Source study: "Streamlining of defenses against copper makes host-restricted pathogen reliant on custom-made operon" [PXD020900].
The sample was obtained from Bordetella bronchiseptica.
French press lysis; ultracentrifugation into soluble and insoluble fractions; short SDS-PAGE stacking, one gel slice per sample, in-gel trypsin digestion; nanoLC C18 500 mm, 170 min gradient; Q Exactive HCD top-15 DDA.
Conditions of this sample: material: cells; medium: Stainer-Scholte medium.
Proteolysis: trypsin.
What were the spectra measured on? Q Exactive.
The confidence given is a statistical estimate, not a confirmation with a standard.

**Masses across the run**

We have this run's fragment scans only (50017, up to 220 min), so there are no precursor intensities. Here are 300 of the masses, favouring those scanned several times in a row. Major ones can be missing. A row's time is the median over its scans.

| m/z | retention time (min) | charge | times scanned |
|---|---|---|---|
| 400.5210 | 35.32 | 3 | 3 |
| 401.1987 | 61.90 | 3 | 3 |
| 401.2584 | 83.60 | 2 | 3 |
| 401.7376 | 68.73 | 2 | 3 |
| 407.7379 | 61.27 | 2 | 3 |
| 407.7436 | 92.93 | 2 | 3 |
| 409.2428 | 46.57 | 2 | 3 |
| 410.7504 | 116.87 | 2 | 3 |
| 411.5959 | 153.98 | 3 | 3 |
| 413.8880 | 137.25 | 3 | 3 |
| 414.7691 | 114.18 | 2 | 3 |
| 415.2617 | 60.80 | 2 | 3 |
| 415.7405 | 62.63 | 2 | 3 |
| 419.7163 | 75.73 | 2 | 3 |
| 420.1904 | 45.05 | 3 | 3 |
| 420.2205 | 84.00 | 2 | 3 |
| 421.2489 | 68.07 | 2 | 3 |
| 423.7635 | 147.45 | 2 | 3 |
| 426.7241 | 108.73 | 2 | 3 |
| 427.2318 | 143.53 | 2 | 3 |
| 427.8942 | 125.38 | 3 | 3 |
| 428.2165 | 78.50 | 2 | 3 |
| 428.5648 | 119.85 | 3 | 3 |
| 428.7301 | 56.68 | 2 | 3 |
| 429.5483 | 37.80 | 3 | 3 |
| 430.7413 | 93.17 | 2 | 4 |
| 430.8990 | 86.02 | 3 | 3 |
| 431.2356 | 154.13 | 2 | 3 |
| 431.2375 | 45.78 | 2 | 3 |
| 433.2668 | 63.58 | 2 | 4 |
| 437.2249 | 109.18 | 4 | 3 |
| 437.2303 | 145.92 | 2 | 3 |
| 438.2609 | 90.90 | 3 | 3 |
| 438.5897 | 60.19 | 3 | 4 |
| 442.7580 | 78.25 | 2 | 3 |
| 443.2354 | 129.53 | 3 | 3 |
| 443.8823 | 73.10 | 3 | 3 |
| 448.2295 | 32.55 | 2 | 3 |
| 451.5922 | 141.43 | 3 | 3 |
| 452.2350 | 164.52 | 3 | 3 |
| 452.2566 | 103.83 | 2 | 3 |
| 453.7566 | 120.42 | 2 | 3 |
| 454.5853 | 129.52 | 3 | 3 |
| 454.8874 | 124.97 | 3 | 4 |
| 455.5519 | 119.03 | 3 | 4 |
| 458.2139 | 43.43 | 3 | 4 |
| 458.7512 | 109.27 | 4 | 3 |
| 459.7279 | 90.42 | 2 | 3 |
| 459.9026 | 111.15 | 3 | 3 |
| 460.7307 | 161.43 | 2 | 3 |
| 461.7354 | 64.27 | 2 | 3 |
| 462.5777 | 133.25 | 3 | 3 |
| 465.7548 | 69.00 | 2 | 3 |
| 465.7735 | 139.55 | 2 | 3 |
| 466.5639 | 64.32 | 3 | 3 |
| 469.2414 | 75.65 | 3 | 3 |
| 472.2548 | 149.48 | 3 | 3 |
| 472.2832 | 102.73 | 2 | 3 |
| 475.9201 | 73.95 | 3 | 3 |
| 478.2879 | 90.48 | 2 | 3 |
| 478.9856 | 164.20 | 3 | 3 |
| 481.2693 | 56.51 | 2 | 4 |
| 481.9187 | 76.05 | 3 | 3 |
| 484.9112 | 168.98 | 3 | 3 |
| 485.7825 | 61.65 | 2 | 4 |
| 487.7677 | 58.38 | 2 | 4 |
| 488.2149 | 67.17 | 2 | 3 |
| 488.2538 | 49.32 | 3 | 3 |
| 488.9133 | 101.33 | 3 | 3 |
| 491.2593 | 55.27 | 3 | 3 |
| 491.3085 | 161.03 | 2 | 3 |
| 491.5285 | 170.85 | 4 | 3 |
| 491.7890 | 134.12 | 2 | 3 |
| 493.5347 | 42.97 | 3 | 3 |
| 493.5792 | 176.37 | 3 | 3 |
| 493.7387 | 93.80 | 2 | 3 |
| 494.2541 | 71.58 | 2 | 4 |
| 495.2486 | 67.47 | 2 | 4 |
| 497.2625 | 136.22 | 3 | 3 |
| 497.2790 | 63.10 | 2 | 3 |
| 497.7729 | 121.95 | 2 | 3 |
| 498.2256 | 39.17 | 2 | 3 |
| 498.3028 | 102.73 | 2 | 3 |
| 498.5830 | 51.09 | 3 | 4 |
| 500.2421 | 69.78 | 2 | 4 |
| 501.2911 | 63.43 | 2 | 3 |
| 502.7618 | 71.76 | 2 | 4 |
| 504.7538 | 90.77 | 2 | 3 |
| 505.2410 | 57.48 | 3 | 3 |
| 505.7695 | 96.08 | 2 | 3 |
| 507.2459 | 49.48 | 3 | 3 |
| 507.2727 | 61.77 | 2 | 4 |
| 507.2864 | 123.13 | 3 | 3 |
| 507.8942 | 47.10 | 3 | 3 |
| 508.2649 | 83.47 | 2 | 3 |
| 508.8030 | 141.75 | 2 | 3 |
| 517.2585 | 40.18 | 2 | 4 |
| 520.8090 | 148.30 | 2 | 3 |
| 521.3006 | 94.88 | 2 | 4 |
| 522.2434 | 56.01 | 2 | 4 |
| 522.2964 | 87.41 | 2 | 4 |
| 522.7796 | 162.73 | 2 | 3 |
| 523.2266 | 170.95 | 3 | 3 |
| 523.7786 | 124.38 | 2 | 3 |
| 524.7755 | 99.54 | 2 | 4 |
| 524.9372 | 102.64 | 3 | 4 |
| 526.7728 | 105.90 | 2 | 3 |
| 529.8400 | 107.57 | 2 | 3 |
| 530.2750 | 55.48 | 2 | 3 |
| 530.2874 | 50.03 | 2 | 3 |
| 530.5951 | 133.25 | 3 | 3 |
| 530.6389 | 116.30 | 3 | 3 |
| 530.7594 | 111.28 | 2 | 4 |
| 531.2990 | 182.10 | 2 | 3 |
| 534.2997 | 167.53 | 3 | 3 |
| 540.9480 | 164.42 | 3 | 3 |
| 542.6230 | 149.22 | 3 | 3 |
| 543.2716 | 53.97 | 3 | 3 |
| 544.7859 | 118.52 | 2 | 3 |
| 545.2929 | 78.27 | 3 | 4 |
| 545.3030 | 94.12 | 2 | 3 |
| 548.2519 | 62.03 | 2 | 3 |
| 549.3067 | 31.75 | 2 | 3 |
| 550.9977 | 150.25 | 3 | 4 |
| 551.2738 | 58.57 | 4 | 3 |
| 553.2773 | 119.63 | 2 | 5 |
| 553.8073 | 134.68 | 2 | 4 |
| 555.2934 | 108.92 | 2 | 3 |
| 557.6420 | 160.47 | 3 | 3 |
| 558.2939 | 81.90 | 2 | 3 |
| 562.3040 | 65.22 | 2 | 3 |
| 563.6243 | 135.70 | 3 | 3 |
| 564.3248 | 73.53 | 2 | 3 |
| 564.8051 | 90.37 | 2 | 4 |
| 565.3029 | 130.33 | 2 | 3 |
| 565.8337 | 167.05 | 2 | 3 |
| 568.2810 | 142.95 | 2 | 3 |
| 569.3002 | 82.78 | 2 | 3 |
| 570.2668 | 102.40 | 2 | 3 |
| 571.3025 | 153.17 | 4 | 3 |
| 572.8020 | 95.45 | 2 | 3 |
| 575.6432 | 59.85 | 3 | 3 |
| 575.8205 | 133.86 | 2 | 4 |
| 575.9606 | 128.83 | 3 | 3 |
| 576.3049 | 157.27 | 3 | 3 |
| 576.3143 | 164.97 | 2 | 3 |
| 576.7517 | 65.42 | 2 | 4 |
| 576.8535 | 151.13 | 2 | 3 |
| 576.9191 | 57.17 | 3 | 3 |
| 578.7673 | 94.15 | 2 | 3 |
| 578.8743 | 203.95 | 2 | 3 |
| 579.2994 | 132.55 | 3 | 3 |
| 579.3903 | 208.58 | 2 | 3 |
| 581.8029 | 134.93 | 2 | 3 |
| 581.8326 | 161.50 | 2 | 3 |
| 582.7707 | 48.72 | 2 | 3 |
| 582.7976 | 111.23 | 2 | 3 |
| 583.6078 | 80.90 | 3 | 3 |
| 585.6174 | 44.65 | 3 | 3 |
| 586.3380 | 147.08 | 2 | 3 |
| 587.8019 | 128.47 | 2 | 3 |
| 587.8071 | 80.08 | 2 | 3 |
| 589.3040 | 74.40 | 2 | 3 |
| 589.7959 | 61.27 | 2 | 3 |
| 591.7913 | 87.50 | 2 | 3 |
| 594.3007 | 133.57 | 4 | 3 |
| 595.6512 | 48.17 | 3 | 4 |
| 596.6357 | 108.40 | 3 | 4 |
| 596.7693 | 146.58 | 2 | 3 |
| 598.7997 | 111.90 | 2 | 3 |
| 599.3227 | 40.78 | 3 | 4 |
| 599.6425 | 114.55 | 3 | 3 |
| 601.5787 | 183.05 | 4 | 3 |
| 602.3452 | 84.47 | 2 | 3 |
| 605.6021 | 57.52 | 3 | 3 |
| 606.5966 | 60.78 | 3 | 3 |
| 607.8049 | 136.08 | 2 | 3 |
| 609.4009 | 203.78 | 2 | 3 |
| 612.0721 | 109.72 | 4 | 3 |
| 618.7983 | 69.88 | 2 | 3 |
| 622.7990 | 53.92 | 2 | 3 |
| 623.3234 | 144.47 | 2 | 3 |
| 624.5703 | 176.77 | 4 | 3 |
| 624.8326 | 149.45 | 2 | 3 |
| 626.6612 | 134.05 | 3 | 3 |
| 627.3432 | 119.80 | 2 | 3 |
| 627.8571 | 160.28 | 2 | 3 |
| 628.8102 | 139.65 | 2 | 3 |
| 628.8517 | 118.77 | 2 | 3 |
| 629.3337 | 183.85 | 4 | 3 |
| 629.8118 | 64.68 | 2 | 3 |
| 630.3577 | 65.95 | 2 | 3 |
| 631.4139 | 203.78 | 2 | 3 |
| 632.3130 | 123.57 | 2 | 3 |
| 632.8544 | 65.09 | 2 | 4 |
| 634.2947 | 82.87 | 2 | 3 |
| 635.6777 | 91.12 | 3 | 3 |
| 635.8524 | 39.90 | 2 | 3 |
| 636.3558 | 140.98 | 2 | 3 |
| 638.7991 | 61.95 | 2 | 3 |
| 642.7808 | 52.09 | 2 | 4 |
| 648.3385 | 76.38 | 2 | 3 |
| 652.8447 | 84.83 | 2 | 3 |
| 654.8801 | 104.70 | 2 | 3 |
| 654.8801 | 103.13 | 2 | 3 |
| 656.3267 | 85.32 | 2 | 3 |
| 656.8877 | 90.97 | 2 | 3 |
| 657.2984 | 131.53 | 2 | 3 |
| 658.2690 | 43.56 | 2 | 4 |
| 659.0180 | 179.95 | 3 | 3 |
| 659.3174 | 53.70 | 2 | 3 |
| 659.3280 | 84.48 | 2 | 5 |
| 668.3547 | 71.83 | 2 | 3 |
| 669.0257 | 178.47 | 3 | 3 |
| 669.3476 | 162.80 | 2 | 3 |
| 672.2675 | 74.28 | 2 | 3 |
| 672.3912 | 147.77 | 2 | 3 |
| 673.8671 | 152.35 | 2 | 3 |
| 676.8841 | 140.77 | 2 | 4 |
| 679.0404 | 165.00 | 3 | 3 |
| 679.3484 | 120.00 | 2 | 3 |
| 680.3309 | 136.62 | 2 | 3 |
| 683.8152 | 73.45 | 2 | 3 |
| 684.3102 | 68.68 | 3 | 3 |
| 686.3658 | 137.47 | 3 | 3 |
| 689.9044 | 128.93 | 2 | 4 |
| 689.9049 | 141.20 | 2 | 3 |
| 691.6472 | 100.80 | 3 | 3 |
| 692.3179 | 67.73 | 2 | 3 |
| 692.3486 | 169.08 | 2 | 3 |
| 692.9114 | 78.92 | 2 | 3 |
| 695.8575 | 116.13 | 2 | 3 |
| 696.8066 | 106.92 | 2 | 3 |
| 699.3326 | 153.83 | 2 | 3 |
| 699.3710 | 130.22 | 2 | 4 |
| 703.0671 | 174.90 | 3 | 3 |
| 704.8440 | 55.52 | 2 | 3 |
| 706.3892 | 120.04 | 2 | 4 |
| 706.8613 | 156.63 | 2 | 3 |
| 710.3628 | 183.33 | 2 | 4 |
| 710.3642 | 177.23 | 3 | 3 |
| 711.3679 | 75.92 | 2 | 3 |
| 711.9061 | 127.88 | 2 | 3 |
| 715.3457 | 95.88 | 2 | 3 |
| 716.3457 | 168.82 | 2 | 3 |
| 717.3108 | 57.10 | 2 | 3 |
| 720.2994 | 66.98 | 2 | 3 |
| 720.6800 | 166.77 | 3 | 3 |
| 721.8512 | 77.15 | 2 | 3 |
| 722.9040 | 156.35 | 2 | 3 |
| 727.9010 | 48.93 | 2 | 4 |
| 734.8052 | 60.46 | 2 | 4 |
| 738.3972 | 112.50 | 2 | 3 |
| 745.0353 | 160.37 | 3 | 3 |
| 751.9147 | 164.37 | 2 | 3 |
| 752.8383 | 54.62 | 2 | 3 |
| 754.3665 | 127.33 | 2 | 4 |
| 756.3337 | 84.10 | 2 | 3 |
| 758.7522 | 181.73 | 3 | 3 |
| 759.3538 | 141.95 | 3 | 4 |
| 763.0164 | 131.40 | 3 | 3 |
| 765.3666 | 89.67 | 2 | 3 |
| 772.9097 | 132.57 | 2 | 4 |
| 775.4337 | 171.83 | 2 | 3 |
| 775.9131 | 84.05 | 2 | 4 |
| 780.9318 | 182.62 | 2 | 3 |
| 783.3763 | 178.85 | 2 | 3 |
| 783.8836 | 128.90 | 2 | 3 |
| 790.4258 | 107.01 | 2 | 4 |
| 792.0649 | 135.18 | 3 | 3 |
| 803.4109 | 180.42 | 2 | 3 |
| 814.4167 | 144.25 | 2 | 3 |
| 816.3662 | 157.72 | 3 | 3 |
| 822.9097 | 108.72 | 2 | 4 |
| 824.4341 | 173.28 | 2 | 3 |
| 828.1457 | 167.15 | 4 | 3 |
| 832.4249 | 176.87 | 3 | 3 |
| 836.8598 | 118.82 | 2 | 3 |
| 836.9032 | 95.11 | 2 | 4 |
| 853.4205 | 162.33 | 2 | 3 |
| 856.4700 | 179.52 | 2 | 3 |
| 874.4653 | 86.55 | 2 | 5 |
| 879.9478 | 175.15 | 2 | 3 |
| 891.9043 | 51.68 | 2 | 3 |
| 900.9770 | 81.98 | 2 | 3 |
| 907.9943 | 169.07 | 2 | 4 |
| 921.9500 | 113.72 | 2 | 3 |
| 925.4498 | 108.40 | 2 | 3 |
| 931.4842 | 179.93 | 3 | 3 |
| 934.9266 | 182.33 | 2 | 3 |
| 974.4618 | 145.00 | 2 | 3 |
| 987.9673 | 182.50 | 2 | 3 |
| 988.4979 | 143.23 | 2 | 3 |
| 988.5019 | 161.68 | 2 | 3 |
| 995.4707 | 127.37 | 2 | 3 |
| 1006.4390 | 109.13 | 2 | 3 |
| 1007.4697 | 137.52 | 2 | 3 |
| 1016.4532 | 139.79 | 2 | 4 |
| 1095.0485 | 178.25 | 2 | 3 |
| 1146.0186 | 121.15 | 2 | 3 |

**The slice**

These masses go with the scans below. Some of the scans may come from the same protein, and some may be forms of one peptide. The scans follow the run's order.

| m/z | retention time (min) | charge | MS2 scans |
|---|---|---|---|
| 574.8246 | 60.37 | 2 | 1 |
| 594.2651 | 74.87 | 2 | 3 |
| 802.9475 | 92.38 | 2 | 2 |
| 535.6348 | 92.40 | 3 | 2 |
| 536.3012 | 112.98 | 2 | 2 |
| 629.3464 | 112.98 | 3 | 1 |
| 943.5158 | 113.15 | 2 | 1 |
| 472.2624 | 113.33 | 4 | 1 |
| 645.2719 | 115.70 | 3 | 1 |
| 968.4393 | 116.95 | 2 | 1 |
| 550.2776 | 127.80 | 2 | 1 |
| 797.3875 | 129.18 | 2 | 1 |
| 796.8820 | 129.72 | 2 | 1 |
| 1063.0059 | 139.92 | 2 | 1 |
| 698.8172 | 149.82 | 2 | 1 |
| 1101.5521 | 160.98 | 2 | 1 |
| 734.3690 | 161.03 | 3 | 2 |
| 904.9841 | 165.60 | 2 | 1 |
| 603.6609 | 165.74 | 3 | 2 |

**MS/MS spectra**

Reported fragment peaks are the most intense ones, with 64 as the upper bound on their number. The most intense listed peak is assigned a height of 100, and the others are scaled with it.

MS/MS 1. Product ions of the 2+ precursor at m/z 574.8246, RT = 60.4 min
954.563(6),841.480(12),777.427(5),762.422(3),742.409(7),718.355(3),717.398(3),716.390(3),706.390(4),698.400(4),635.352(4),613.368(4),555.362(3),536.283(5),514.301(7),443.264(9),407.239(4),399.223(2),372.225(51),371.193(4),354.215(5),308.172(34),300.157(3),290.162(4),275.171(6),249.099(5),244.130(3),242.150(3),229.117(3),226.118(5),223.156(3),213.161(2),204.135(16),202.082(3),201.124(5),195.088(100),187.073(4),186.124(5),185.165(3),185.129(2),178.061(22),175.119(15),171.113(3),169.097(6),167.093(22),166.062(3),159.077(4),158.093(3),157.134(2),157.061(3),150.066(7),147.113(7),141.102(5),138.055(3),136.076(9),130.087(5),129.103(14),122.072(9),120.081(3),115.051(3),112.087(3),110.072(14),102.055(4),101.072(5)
Proposed peptides:
1. GHIVEVAAPAGK: 0.99
From: Gamma-glutamyltransferase (L490_4043, A0ABR4RI16)
Annotated peaks:
102.055	immonium E
110.072	immonium H
129.103	y_1-H2O
130.087	y_1-NH3
141.102	internal-AP-CO
147.113	y_1
167.093	a_2
169.097	internal-AP
171.113	internal-VA
185.165	internal-IV-CO
186.124	y_2-H2O
195.088	b_2
201.124	internal-VE-CO
204.135	y_2
213.161	internal-IV
226.118	internal-PAG
229.117	internal-VE
242.150	internal-VAA
275.171	y_3
290.162	b_3-H2O
300.157	internal-EVA
308.172	b_3
354.215	y_4-H2O
371.193	internal-EVAA
372.225	y_4
399.223	internal-VEVA
407.239	b_4
443.264	y_5
514.301	y_6
536.283	b_5
613.368	y_7
635.352	b_6
706.390	b_7
742.409	y_8
777.427	b_8
841.480	y_9
954.563	y_10

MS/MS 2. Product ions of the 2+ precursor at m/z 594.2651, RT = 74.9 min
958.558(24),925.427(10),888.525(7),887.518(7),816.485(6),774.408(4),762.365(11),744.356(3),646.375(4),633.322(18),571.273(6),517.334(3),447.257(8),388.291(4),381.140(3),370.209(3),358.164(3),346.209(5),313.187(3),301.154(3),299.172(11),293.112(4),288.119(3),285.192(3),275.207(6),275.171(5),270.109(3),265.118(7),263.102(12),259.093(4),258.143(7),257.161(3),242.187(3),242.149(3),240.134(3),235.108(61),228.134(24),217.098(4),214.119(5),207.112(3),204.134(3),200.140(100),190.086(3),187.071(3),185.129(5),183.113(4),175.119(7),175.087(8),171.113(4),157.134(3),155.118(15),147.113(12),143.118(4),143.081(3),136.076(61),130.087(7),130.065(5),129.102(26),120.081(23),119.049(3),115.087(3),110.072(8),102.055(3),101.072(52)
Proposed peptides:
1. DFYEGETAQK: 0.99
From: Gamma-glutamyltransferase (L490_4043, A0ABR4RI16)
Annotated peaks:
101.072	immonium Q
102.055	immonium E
120.081	immonium F
129.102	y_1-H2O
130.087	y_1-NH3
136.076	immonium Y
147.113	y_1
235.108	a_2
257.161	y_2-H2O
258.143	y_2-NH3
263.102	b_2
270.109	internal-GET-H2O
275.171	y_2
288.119	internal-GET
346.209	y_3
447.257	y_4
633.322	y_6
744.356	y_7-H2O
762.365	y_7
925.427	y_8

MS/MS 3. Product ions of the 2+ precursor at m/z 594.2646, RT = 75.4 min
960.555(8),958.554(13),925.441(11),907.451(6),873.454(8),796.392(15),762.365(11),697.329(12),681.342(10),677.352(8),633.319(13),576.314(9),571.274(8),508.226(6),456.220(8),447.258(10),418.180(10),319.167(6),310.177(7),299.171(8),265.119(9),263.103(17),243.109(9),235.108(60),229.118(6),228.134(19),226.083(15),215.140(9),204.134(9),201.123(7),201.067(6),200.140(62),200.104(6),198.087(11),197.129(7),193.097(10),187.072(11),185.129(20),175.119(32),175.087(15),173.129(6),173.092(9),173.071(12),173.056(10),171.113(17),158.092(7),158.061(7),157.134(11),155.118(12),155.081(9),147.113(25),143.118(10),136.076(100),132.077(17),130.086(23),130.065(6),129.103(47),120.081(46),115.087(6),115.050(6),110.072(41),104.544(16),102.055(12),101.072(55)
Same precursor as scan 2. Shared peaks include that scan's b_2, y_1, y_4, y_6, y_7 and y_8.
Proposed peptides:
1. DFYEGETAQK: 0.99
From: Gamma-glutamyltransferase (L490_4043, A0ABR4RI16)
Annotated peaks:
101.072	immonium Q
102.055	immonium E
120.081	immonium F
129.103	y_1-H2O
130.086	y_1-NH3
136.076	immonium Y
147.113	y_1
235.108	a_2
263.103	b_2
447.258	y_4
633.319	y_6
762.365	y_7
925.441	y_8

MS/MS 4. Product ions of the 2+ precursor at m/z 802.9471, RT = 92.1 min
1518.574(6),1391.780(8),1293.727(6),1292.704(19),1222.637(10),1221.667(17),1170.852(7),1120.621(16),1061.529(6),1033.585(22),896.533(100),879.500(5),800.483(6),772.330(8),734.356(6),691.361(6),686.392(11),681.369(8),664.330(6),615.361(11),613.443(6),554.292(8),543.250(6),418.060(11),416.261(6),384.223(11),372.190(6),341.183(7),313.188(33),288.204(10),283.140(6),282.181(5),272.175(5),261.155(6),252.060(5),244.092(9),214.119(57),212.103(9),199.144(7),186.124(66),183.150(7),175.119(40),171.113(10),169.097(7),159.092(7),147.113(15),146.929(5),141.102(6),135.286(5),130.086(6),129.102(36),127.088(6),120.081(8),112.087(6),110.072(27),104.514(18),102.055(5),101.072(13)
Proposed peptides:
1. NVVATSHPLAAQAGLR: 0.99
From: Gamma-glutamyltransferase (L490_4043, A0ABR4RI16)
Annotated peaks:
101.072	immonium Q
110.072	immonium H
112.087	immonium R-NH3
171.113	internal-VA
175.119	y_1
186.124	a_2
199.144	internal-VV
214.119	b_2
282.181	internal-PLA
288.204	y_2
313.188	b_3
384.223	b_4
416.261	y_4
554.292	b_6-H2O
615.361	y_6
686.392	y_7
691.361	b_7-H2O
879.500	y_9-NH3
896.533	y_9
1033.585	y_10
1120.621	y_11
1221.667	y_12
1292.704	y_13
1391.780	y_14

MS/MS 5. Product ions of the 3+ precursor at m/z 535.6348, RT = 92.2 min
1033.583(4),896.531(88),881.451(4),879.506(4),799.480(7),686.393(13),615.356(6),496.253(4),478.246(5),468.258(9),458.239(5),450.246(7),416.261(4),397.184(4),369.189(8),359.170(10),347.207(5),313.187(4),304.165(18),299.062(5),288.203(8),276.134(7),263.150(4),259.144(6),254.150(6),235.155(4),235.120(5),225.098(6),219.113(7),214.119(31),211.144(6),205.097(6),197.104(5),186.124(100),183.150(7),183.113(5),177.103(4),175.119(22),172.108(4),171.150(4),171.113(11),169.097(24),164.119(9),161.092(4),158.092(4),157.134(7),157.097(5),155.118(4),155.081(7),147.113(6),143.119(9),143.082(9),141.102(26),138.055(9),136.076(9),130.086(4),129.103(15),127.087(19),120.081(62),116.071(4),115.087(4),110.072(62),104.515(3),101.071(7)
The same neutral mass as scan 4, at another charge and at about the same time. Recurring here: scan 4's b_3, y_1, y_2, y_4, y_6, y_7, y_9 and y_10.
Proposed peptides:
1. NVVATSHPLAAQAGLR: 0.99
From: Gamma-glutamyltransferase (L490_4043, A0ABR4RI16)
Annotated peaks:
101.071	immonium Q
110.072	immonium H
115.087	internal-AA-CO
143.082	internal-AA
143.119	internal-VA-CO
158.092	y_1-NH3
171.113	internal-VA
175.119	y_1
183.150	internal-PL-CO
186.124	a_2
197.104	internal-SH-CO
211.144	internal-PL
214.119	b_2
225.098	internal-SH
235.120	internal-HP
288.203	y_2
313.187	b_3
397.184	internal-ATSH
416.261	y_4
615.356	y_6
686.393	y_7
799.480	y_8
879.506	y_9-NH3
896.531	y_9
1033.583	y_10

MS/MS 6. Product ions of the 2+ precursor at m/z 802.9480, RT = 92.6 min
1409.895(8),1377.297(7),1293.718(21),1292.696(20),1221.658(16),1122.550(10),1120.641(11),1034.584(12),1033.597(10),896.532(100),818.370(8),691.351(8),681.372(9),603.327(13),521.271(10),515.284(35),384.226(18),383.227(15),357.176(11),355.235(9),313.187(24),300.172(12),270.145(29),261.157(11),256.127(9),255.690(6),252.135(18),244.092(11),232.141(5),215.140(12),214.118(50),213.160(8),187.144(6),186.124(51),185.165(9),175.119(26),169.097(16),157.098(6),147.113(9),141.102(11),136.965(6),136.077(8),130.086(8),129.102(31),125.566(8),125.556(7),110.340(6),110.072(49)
The same neutral mass as scan 5, at another charge and at about the same time. Recurring here: that scan's b_2, b_3, y_1, y_9 and y_10.
Proposed peptides:
1. NVVATSHPLAAQAGLR: 0.90
From: Gamma-glutamyltransferase (L490_4043, A0ABR4RI16)
Annotated peaks:
110.072	immonium H
175.119	y_1
186.124	a_2
214.118	b_2
313.187	b_3
384.226	b_4
691.351	b_7-H2O
896.532	y_9
1033.597	y_10
1120.641	y_11
1221.658	y_12
1292.696	y_13

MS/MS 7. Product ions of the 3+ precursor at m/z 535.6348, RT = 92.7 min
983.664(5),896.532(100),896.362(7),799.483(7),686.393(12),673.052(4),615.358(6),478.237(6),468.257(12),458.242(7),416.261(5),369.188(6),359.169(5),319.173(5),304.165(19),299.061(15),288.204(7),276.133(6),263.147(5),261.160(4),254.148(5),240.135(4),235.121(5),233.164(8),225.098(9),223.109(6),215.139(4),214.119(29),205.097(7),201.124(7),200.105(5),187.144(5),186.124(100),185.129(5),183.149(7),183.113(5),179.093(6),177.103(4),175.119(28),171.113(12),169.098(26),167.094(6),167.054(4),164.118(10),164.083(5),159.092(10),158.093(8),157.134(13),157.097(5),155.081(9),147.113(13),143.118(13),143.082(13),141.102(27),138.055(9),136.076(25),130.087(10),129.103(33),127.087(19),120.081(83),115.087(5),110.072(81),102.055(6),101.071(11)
Same precursor as scan 5. Recurring here: scan 5's b_2, y_1, y_2, y_4, y_6, y_7, y_8 and y_9.
Proposed peptides:
1. NVVATSHPLAAQAGLR: 0.99
From: Gamma-glutamyltransferase (L490_4043, A0ABR4RI16)
Annotated peaks:
101.071	immonium Q
110.072	immonium H
115.087	internal-AA-CO
143.082	internal-AA
143.118	internal-VA-CO
157.134	internal-LA-CO
158.093	y_1-NH3
171.113	internal-VA
175.119	y_1
185.129	internal-LA
186.124	a_2
200.105	internal-AQ
214.119	b_2
225.098	internal-SH
235.121	internal-HP
288.204	y_2
416.261	y_4
615.358	y_6
686.393	y_7
799.483	y_8
896.532	y_9

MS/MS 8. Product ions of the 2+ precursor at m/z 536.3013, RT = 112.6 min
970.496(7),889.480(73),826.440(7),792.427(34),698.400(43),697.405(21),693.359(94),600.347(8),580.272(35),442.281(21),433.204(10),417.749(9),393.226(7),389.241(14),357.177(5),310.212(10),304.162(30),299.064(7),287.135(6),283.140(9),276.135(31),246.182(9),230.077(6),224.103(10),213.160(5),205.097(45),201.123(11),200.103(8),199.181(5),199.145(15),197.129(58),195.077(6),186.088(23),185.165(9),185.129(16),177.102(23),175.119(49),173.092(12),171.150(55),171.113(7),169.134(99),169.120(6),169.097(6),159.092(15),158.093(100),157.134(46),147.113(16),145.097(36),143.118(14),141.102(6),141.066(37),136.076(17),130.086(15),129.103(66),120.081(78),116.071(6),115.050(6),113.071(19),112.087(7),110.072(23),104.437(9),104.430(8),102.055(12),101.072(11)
Proposed peptides:
1. GFAVPPTVQR: 0.98
From: Gamma-glutamyltransferase (L490_4043, A0ABR4RI16)
Annotated peaks:
101.072	immonium Q
112.087	immonium R-NH3
120.081	immonium F
158.093	y_1-NH3
175.119	y_1
177.102	a_2
205.097	b_2
276.135	b_3
600.347	y_5
697.405	y_6

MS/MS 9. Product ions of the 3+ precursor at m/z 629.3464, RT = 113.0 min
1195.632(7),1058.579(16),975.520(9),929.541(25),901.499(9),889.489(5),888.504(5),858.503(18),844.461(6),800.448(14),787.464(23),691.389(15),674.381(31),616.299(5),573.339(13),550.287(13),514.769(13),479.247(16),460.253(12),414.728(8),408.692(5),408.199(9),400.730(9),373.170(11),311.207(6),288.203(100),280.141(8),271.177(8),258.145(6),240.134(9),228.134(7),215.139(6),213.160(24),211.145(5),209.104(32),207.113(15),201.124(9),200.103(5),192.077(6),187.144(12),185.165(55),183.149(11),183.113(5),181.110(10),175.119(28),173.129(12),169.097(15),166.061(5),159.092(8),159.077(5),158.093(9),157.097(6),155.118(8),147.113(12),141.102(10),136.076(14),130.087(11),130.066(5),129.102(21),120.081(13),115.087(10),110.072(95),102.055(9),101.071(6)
Proposed peptides:
1. LVAHAQAHEAALTLGDLR: 0.99
From: Gamma-glutamyltransferase (L490_4043, A0ABR4RI16)
Annotated peaks:
101.071	immonium Q
102.055	immonium E
110.072	immonium H
158.093	y_1-NH3
175.119	y_1
181.110	internal-AH-CO
185.165	a_2
187.144	internal-LT-CO
200.103	internal-AQ
209.104	internal-AH
213.160	b_2
215.139	internal-LT
271.177	y_2-NH3
280.141	internal-AHA
288.203	y_2
408.199	internal-AHAQ
414.728	b_8^2+
460.253	y_4
479.247	b_9^2+
514.769	b_10^2+
550.287	b_11^2+
573.339	y_5
674.381	y_6
691.389	b_7
787.464	y_7
858.503	y_8
929.541	y_9
1058.579	y_10
1195.632	y_11

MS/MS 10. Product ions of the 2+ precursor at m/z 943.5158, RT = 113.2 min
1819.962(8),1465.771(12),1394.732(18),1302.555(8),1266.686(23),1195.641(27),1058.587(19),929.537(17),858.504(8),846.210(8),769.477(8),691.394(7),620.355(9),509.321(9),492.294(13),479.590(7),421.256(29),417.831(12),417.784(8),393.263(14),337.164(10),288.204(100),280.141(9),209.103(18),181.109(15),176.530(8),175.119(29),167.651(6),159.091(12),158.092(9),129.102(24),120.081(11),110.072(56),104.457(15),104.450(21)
The same neutral mass as scan 9, at another charge and at about the same time. Recurring here: scan 9's b_7, y_1, y_2, y_8, y_9, y_10 and y_11.
Proposed peptides:
1. LVAHAQAHEAALTLGDLR: 0.99
From: Gamma-glutamyltransferase (L490_4043, A0ABR4RI16)
Annotated peaks:
110.072	immonium H
158.092	y_1-NH3
175.119	y_1
181.109	internal-AH-CO
209.103	internal-AH
280.141	internal-AHA
288.204	y_2
337.164	internal-HAQ
393.263	a_4
421.256	b_4
492.294	b_5
620.355	b_6
691.394	b_7
858.504	y_8
929.537	y_9
1058.587	y_10
1195.641	y_11
1266.686	y_12
1394.732	y_13
1465.771	y_14

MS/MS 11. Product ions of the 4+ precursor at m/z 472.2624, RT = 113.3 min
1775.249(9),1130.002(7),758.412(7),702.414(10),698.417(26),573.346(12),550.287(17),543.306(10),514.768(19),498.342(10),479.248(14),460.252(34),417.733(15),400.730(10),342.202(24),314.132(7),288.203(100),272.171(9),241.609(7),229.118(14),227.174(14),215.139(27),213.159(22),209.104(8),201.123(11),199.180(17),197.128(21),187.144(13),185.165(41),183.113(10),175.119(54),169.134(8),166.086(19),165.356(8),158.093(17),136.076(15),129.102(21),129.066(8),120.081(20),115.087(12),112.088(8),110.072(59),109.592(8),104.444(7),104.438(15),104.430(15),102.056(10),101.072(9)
The same neutral mass as scan 9, at another charge and at about the same time. The peaks in common include that scan's b_2, b_9^2+, b_10^2+, b_11^2+, y_1, y_2 and y_4.
Proposed peptides:
1. LVAHAQAHEAALTLGDLR: 0.90
From: Gamma-glutamyltransferase (L490_4043, A0ABR4RI16)
Annotated peaks:
101.072	immonium Q
102.056	immonium E
110.072	immonium H
112.088	immonium R-NH3
158.093	y_1-NH3
175.119	y_1
185.165	a_2
187.144	internal-LT-CO
197.128	internal-LT-H2O
201.123	internal-DL-CO
209.104	internal-AH
213.159	b_2
215.139	internal-LT
229.118	internal-DL
288.203	y_2
460.252	y_4
479.248	b_9^2+
514.768	b_10^2+
550.287	b_11^2+

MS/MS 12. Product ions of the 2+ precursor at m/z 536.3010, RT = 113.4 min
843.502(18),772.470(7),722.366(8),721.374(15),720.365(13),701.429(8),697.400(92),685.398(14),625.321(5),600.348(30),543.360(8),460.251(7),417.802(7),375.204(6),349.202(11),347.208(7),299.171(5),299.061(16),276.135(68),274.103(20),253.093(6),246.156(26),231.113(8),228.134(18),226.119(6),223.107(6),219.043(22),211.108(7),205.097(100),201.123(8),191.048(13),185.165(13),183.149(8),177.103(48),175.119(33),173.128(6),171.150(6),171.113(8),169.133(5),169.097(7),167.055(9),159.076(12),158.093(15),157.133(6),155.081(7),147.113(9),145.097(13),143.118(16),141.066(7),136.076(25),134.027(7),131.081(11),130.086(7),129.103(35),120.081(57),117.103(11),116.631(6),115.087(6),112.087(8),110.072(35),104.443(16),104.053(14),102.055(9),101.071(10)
Same precursor as scan 8. Recurring here: that scan's b_2, b_3, y_1, y_5 and y_6.
Proposed peptides:
1. GFAVPPTVQR: 0.99
From: Gamma-glutamyltransferase (L490_4043, A0ABR4RI16)
Annotated peaks:
101.071	immonium Q
112.087	immonium R-NH3
120.081	immonium F
143.118	internal-AV-CO
158.093	y_1-NH3
171.113	internal-AV
173.128	internal-TV-CO
175.119	y_1
177.103	a_2
201.123	internal-TV
205.097	b_2
228.134	internal-VQ
276.135	b_3
347.208	a_4
349.202	y_6^2+
375.204	b_4
600.348	y_5
697.400	y_6

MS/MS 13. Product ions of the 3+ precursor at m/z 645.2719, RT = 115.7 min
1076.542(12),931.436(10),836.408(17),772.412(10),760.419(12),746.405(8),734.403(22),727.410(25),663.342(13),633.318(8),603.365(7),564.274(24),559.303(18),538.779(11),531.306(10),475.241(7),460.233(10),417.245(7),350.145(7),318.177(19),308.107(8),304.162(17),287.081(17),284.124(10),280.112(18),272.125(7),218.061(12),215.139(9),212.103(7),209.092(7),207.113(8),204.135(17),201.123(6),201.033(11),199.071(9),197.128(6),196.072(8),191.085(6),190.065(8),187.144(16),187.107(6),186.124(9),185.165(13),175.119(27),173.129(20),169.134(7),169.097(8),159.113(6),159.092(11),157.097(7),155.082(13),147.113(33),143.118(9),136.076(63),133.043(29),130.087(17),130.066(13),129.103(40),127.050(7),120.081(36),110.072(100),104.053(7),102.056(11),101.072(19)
Proposed peptides:
1. GC(cam)C(cam)FSMDPDHPNVVGGGK: 0.90
From: Gamma-glutamyltransferase (L490_4043, A0ABR4RI16)
Annotated peaks:
104.053	immonium M
110.072	immonium H
120.081	immonium F
129.103	y_1-H2O
130.087	y_1-NH3
133.043	immonium C(cam)
147.113	y_1
186.124	y_2-H2O
187.107	y_2-NH3
190.065	a_2
204.135	y_2
218.061	b_2
318.177	y_4
350.145	internal-PDH
417.245	y_5
538.779	y_11^2+
727.410	y_8
1076.542	y_11

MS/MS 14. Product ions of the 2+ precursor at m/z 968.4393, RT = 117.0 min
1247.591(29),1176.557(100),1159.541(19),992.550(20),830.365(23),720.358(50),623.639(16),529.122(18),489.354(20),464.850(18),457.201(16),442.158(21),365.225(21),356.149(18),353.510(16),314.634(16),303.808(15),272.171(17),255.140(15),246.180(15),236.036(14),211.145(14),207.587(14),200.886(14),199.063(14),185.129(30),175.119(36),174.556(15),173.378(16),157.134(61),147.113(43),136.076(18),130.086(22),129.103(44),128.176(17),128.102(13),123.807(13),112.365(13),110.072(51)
Proposed peptides:
1. M(ox)LDYRQQPQAAC(cam)DAPR: 0.35
From: Gamma-glutamyltransferase (L490_4043, A0ABR4RI16), if the peptide is right
Annotated peaks:
136.076	immonium Y
175.119	y_1
255.140	y_2-NH3
272.171	y_2
1159.541	b_9-NH3
1176.557	b_9
1247.591	b_10

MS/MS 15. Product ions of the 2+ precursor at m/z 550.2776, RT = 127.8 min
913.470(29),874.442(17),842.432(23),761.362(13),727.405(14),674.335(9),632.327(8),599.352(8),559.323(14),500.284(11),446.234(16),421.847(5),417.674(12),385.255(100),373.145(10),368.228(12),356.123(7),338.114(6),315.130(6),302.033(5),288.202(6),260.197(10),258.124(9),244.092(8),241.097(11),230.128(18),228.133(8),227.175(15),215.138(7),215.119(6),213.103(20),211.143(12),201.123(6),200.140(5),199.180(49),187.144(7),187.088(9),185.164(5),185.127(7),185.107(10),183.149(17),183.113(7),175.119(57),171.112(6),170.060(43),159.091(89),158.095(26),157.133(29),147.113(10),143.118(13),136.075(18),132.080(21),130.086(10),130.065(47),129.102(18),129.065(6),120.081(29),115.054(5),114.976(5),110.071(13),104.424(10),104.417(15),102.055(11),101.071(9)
Proposed peptides:
1. WADQVDPLR: 0.99
From: Gamma-glutamyltransferase (L490_4043, A0ABR4RI16)
Annotated peaks:
101.071	immonium Q
158.095	y_1-NH3
159.091	immonium W
175.119	y_1
230.128	a_2
258.124	b_2
288.202	y_2
315.130	internal-ADQ
368.228	y_3-NH3
373.145	b_3
385.255	y_3
500.284	y_4
599.352	y_5
727.405	y_6
842.432	y_7
913.470	y_8

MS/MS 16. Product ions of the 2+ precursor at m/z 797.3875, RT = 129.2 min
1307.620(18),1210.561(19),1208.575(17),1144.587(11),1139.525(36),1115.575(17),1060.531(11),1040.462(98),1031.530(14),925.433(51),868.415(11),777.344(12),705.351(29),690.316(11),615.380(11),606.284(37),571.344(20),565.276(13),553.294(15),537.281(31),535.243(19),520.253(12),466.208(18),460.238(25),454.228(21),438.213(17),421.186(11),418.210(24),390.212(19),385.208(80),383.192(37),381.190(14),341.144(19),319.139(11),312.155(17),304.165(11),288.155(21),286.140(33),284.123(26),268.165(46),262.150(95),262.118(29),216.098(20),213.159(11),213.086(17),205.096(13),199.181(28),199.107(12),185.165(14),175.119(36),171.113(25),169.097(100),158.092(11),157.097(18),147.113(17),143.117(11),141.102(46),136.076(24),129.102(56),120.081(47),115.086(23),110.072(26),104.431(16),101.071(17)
Proposed peptides:
1. LGDPAVDGYVAASDSR at M+1: 0.99
From: Gamma-glutamyltransferase (L490_4043, A0ABR4RI16)
Annotated peaks:
136.076	immonium Y
143.117	a_2
158.092	y_1-NH3
171.113	b_2
175.119	y_1
262.150	y_2
268.165	internal-PAV
284.123	internal-DPA
286.140	b_3
341.144	internal-GDPA
383.192	b_4
454.228	b_5
535.243	y_5
553.294	b_6
606.284	y_6
705.351	y_7
868.415	y_8
925.433	y_9
1040.462	y_10
1139.525	y_11
1210.561	y_12
1307.620	y_13

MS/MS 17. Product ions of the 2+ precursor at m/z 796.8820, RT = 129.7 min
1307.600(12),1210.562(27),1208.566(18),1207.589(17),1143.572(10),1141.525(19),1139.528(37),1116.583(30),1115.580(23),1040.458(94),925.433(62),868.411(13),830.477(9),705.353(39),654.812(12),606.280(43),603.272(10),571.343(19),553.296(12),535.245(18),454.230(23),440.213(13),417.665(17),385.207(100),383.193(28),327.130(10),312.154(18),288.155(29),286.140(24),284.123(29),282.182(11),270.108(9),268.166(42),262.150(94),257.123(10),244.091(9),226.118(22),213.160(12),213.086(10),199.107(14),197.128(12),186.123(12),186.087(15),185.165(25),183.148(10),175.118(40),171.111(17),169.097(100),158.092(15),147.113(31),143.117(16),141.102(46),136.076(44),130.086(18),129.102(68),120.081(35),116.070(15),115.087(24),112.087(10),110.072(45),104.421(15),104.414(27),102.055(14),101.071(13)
Proposed peptides:
1. LGDPAVDGYVAASDSR: 0.99
From: Gamma-glutamyltransferase (L490_4043, A0ABR4RI16)
Annotated peaks:
112.087	immonium R-NH3
136.076	immonium Y
143.117	a_2
158.092	y_1-NH3
171.111	b_2
175.118	y_1
262.150	y_2
268.166	internal-PAV
270.108	internal-GDP
284.123	internal-DPA
286.140	b_3
383.193	b_4
440.213	internal-PAVDG
454.230	b_5
535.245	y_5
553.296	b_6
603.272	internal-PAVDGY
606.280	y_6
705.353	y_7
868.411	y_8
925.433	y_9
1040.458	y_10
1139.528	y_11
1210.562	y_12
1307.600	y_13

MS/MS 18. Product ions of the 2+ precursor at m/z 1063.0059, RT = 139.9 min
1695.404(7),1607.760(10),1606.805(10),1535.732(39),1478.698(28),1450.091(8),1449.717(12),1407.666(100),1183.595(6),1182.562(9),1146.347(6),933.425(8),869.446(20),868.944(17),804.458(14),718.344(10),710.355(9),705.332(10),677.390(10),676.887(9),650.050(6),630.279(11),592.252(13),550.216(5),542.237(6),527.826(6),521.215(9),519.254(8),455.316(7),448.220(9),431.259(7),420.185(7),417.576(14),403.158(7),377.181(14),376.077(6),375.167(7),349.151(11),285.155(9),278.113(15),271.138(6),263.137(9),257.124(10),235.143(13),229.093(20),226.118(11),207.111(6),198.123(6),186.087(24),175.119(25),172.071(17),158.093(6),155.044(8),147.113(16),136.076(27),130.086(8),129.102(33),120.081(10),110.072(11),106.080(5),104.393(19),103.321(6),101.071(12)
Proposed peptides:
1. VYNAAQAPQGGTVYLAC(cam)ADR: 0.99
From: Gamma-glutamyltransferase (L490_4043, A0ABR4RI16)
Annotated peaks:
101.071	immonium Q
136.076	immonium Y
158.093	y_1-NH3
175.119	y_1
235.143	a_2
257.124	internal-NAA
263.137	b_2
271.138	internal-AAQ
349.151	internal-YNA
377.181	b_3
420.185	internal-YNAA
448.220	b_4
519.254	b_5
521.215	y_4
592.252	y_5
630.279	b_6-NH3
705.332	y_6
718.344	b_7
1182.562	y_11
1407.666	y_13
1478.698	y_14

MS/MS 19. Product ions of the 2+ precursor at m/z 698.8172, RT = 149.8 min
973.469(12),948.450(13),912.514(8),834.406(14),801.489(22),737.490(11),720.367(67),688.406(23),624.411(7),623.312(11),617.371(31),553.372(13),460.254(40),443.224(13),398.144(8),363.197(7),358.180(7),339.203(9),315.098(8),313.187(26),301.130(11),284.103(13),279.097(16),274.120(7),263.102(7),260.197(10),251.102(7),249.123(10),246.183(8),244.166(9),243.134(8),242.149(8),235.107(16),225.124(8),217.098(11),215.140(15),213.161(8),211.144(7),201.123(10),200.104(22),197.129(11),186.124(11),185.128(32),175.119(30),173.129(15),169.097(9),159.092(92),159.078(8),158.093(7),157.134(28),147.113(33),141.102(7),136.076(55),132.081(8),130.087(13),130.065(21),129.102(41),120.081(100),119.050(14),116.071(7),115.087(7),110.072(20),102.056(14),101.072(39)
Proposed peptides:
1. FDWNNPYPSTR: 0.99
From: Gamma-glutamyltransferase (L490_4043, A0ABR4RI16)
Annotated peaks:
120.081	immonium F
136.076	immonium Y
158.093	y_1-NH3
159.092	immonium W
175.119	y_1
235.107	a_2
263.102	b_2
301.130	internal-WN
363.197	y_3
443.224	y_4-NH3
460.254	y_4
623.312	y_5
720.367	y_6
834.406	y_7
948.450	y_8

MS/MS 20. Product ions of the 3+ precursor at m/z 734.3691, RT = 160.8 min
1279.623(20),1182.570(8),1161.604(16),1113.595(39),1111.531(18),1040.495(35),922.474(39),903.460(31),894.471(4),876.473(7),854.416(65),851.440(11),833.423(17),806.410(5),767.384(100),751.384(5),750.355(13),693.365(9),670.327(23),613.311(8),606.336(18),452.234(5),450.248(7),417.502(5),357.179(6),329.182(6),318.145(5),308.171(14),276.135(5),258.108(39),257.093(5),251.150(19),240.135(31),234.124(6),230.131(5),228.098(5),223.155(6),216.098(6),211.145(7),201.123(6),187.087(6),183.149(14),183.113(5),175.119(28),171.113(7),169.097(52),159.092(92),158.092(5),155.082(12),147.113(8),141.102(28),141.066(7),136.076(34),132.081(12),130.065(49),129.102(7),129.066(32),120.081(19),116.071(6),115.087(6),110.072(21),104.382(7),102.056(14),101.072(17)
Proposed peptides:
1. LHGLNASGTAPAAWSPGYFQR: 0.99
From: Gamma-glutamyltransferase (L490_4043, A0ABR4RI16)
Annotated peaks:
101.072	immonium Q
110.072	immonium H
120.081	immonium F
136.076	immonium Y
141.102	internal-AP-CO
155.082	internal-PG
158.092	y_1-NH3
159.092	immonium W
169.097	internal-AP
171.113	internal-GL
175.119	y_1
216.098	internal-ASG
223.155	a_2
240.135	internal-APA
251.150	b_2
276.135	internal-FQ
308.171	b_3
318.145	internal-PGY
450.248	y_3
606.336	b_6
613.311	y_4
670.327	y_5
693.365	b_7
750.355	y_6-NH3
767.384	y_6
833.423	b_9-H2O
851.440	b_9
854.416	y_7
922.474	b_10
1040.495	y_8
1111.531	y_9
1161.604	b_13
1182.570	y_10
1279.623	y_11

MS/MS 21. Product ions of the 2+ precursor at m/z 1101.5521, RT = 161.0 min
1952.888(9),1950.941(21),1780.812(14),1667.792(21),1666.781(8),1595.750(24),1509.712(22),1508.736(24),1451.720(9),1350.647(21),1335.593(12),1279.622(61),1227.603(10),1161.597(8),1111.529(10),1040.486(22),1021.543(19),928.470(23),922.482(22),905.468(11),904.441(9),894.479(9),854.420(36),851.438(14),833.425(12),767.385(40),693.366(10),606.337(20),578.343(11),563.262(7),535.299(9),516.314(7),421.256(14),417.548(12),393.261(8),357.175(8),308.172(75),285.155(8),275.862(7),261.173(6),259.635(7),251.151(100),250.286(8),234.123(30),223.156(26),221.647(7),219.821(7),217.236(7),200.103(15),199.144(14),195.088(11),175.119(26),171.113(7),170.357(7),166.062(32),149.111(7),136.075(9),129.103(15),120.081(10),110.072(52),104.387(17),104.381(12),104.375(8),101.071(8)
Proposed peptides:
1. LHGLNASGTAPAAWSPGYFQR at M+1: 0.99
From: Gamma-glutamyltransferase (L490_4043, A0ABR4RI16)
Annotated peaks:
101.071	immonium Q
110.072	immonium H
120.081	immonium F
136.075	immonium Y
171.113	internal-GL
175.119	y_1
195.088	internal-HG
223.156	a_2
251.151	b_2
285.155	internal-GLN
308.172	b_3
393.261	a_4
421.256	b_4
535.299	b_5
578.343	a_6
606.337	b_6
693.366	b_7
767.385	y_6
833.425	b_9-H2O
851.438	b_9
854.420	y_7
894.479	a_10
922.482	b_10
1040.486	y_8
1111.529	y_9
1161.597	b_13
1279.622	y_11
1350.647	y_12
1451.720	y_13
1508.736	y_14
1595.750	y_15
1666.781	y_16
1667.792	y_16 13C
1780.812	y_17
1950.941	y_19

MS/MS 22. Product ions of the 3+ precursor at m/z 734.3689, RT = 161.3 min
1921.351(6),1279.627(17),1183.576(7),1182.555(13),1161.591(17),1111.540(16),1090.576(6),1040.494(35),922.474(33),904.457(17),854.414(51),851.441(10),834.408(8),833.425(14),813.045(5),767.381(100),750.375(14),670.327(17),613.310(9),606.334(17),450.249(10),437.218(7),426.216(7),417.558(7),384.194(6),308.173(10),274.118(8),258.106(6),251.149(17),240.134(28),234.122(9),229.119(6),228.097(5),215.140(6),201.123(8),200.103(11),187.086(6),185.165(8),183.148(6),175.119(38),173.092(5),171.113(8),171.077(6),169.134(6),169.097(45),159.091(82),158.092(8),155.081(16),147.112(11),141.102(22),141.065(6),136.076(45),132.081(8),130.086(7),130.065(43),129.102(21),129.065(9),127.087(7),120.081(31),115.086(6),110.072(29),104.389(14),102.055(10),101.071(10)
Same precursor as scan 20. Recurring here: scan 20's y_4, y_5, y_6, y_7, y_8, y_9, y_10 and y_11.
Proposed peptides:
1. LHGLNASGTAPAAWSPGYFQR: 0.99
From: Gamma-glutamyltransferase (L490_4043, A0ABR4RI16)
Annotated peaks:
101.071	immonium Q
110.072	immonium H
120.081	immonium F
127.087	internal-PG-CO
136.076	immonium Y
141.102	internal-AP-CO
155.081	internal-PG
158.092	y_1-NH3
159.091	immonium W
169.097	internal-AP
171.113	internal-GL
173.092	internal-TA
175.119	y_1
240.134	internal-APA
251.149	b_2
274.118	internal-WS
308.173	b_3
384.194	y_6^2+
426.216	b_9^2+
450.249	y_3
606.334	b_6
613.310	y_4
670.327	y_5
750.375	b_8
767.381	y_6
833.425	b_9-H2O
834.408	b_9-NH3
851.441	b_9
854.414	y_7
904.457	b_10-H2O
922.474	b_10
1040.494	y_8
1090.576	b_12
1111.540	y_9
1161.591	b_13
1182.555	y_10
1279.627	y_11

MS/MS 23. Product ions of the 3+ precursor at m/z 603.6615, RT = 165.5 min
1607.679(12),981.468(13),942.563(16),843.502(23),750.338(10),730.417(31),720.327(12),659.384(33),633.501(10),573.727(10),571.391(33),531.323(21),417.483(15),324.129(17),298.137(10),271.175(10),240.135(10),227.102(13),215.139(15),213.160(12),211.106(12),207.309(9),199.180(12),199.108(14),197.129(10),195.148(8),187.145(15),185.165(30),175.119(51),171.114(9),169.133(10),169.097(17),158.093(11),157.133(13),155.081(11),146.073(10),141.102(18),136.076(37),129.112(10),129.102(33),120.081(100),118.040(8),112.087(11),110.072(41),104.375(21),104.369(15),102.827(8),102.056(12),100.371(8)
Proposed peptides:
1. APEVGEHFVLAGAAATLR: 0.99
From: Gamma-glutamyltransferase (L490_4043, A0ABR4RI16)
Annotated peaks:
102.056	immonium E
110.072	immonium H
112.087	immonium R-NH3
120.081	immonium F
129.112	immonium R
141.102	a_2
158.093	y_1-NH3
169.097	b_2
175.119	y_1
185.165	internal-VL-CO
187.145	internal-TL-CO
197.129	internal-TL-H2O
199.108	internal-PE-CO
213.160	internal-VL
215.139	internal-TL
227.102	internal-PE
271.175	y_2-NH3
298.137	b_3
324.129	internal-GEH
531.323	y_5
659.384	y_7
720.327	b_7
730.417	y_8
843.502	y_9
942.563	y_10

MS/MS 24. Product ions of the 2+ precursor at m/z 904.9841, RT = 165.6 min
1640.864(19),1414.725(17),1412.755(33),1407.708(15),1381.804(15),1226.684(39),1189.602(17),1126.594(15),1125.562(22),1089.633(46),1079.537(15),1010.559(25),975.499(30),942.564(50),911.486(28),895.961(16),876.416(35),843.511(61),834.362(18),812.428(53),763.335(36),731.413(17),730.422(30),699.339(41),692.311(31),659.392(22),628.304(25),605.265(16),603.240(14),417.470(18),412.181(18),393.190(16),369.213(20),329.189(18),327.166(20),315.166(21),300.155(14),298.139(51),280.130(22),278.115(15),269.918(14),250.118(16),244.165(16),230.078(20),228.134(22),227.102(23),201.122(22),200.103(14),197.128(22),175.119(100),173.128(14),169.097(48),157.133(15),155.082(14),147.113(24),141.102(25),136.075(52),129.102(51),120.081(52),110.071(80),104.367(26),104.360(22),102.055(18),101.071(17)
The same neutral mass as scan 23, at another charge and at about the same time. The peaks in common include scan 23's b_2, b_3, y_1, y_7, y_8, y_9 and y_10.
Proposed peptides:
1. APEVGEHFVLAGAAATLR: 0.99
From: Gamma-glutamyltransferase (L490_4043, A0ABR4RI16)
Annotated peaks:
102.055	immonium E
110.071	immonium H
120.081	immonium F
141.102	a_2
169.097	b_2
175.119	y_1
200.103	internal-AGA
227.102	internal-PE
280.130	b_3-H2O
298.139	b_3
315.166	internal-AAAT
659.392	y_7
730.422	y_8
812.428	y_16-NH3^2+
843.511	y_9
942.564	y_10
1079.537	b_10
1089.633	y_11
1189.602	b_12-H2O
1226.684	y_12
1412.755	y_14
1640.864	y_16

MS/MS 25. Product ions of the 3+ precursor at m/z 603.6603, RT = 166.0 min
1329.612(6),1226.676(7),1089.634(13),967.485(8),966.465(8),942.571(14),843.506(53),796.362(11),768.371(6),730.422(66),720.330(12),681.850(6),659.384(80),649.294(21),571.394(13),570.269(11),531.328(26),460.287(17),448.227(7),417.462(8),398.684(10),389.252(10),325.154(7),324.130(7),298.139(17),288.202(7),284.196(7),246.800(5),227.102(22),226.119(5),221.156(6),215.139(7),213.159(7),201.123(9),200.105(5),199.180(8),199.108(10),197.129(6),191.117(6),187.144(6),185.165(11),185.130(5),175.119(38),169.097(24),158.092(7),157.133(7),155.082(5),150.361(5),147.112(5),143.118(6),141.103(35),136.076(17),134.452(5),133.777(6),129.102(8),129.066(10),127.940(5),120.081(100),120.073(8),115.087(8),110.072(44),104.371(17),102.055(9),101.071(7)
Same precursor as scan 23. Shared peaks include that scan's b_3, b_7, y_1, y_5, y_7, y_8, y_9 and y_10.
Proposed peptides:
1. APEVGEHFVLAGAAATLR: 0.99
From: Gamma-glutamyltransferase (L490_4043, A0ABR4RI16)
Annotated peaks:
101.071	internal-AG-CO
102.055	immonium E
110.072	immonium H
120.081	immonium F
129.066	internal-AG
141.103	a_2
158.092	y_1-NH3
169.097	b_2
175.119	y_1
185.165	internal-VL-CO
187.144	internal-TL-CO
197.129	internal-TL-H2O
199.108	internal-PE-CO
213.159	internal-VL
215.139	internal-TL
227.102	internal-PE
284.196	internal-VLA
288.202	y_2
298.139	b_3
324.130	internal-GEH
389.252	y_3
460.287	y_4
531.328	y_5
649.294	internal-PEVGEH
659.384	y_7
720.330	b_7
730.422	y_8
843.506	y_9
942.571	y_10
966.465	b_9
1089.634	y_11

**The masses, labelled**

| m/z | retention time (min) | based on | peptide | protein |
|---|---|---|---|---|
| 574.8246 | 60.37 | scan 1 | GHIVEVAAPAGK | Gamma-glutamyltransferase (A0ABR4RI16) |
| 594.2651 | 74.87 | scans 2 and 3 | DFYEGETAQK | Gamma-glutamyltransferase (A0ABR4RI16) |
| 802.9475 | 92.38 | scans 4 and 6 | NVVATSHPLAAQAGLR | Gamma-glutamyltransferase (A0ABR4RI16) |
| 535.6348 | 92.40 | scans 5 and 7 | NVVATSHPLAAQAGLR | Gamma-glutamyltransferase (A0ABR4RI16) |
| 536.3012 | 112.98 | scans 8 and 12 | GFAVPPTVQR | Gamma-glutamyltransferase (A0ABR4RI16) |
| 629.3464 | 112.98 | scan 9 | LVAHAQAHEAALTLGDLR | Gamma-glutamyltransferase (A0ABR4RI16) |
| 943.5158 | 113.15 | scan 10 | LVAHAQAHEAALTLGDLR | Gamma-glutamyltransferase (A0ABR4RI16) |
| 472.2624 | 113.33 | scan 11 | LVAHAQAHEAALTLGDLR | Gamma-glutamyltransferase (A0ABR4RI16) |
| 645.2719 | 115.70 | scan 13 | GC(cam)C(cam)FSMDPDHPNVVGGGK | Gamma-glutamyltransferase (A0ABR4RI16) |
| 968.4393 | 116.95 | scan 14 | M(ox)LDYRQQPQAAC(cam)DAPR (only a guess) | Gamma-glutamyltransferase (A0ABR4RI16), if the peptide is right |
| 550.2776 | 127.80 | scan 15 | WADQVDPLR | Gamma-glutamyltransferase (A0ABR4RI16) |
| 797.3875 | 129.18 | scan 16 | LGDPAVDGYVAASDSR at M+1 | Gamma-glutamyltransferase (A0ABR4RI16) |
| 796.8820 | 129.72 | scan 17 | LGDPAVDGYVAASDSR | Gamma-glutamyltransferase (A0ABR4RI16) |
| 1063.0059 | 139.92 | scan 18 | VYNAAQAPQGGTVYLAC(cam)ADR | Gamma-glutamyltransferase (A0ABR4RI16) |
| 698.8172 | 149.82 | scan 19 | FDWNNPYPSTR | Gamma-glutamyltransferase (A0ABR4RI16) |
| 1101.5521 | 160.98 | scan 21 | LHGLNASGTAPAAWSPGYFQR at M+1 | Gamma-glutamyltransferase (A0ABR4RI16) |
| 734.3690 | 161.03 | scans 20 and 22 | LHGLNASGTAPAAWSPGYFQR | Gamma-glutamyltransferase (A0ABR4RI16) |
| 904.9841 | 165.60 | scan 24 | APEVGEHFVLAGAAATLR | Gamma-glutamyltransferase (A0ABR4RI16) |
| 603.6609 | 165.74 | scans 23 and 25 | APEVGEHFVLAGAAATLR | Gamma-glutamyltransferase (A0ABR4RI16) |

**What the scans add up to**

- Scans 1, 2, 3, 4, 5, 6, 7, 8, 9, 10, 11, 12, 13, 15, 16, 17, 18, 19, 20, 21, 22, 23, 24 and 25: 12 peptides of Gamma-glutamyltransferase (L490_4043, A0ABR4RI16). These scans cover residues 3-13, 20-35, 78-98, 147-156, 158-166, 181-198, 207-234, 339-358, 390-407, 489-500 and 511-526 of its 534 residues. Scan 14 may belong here too.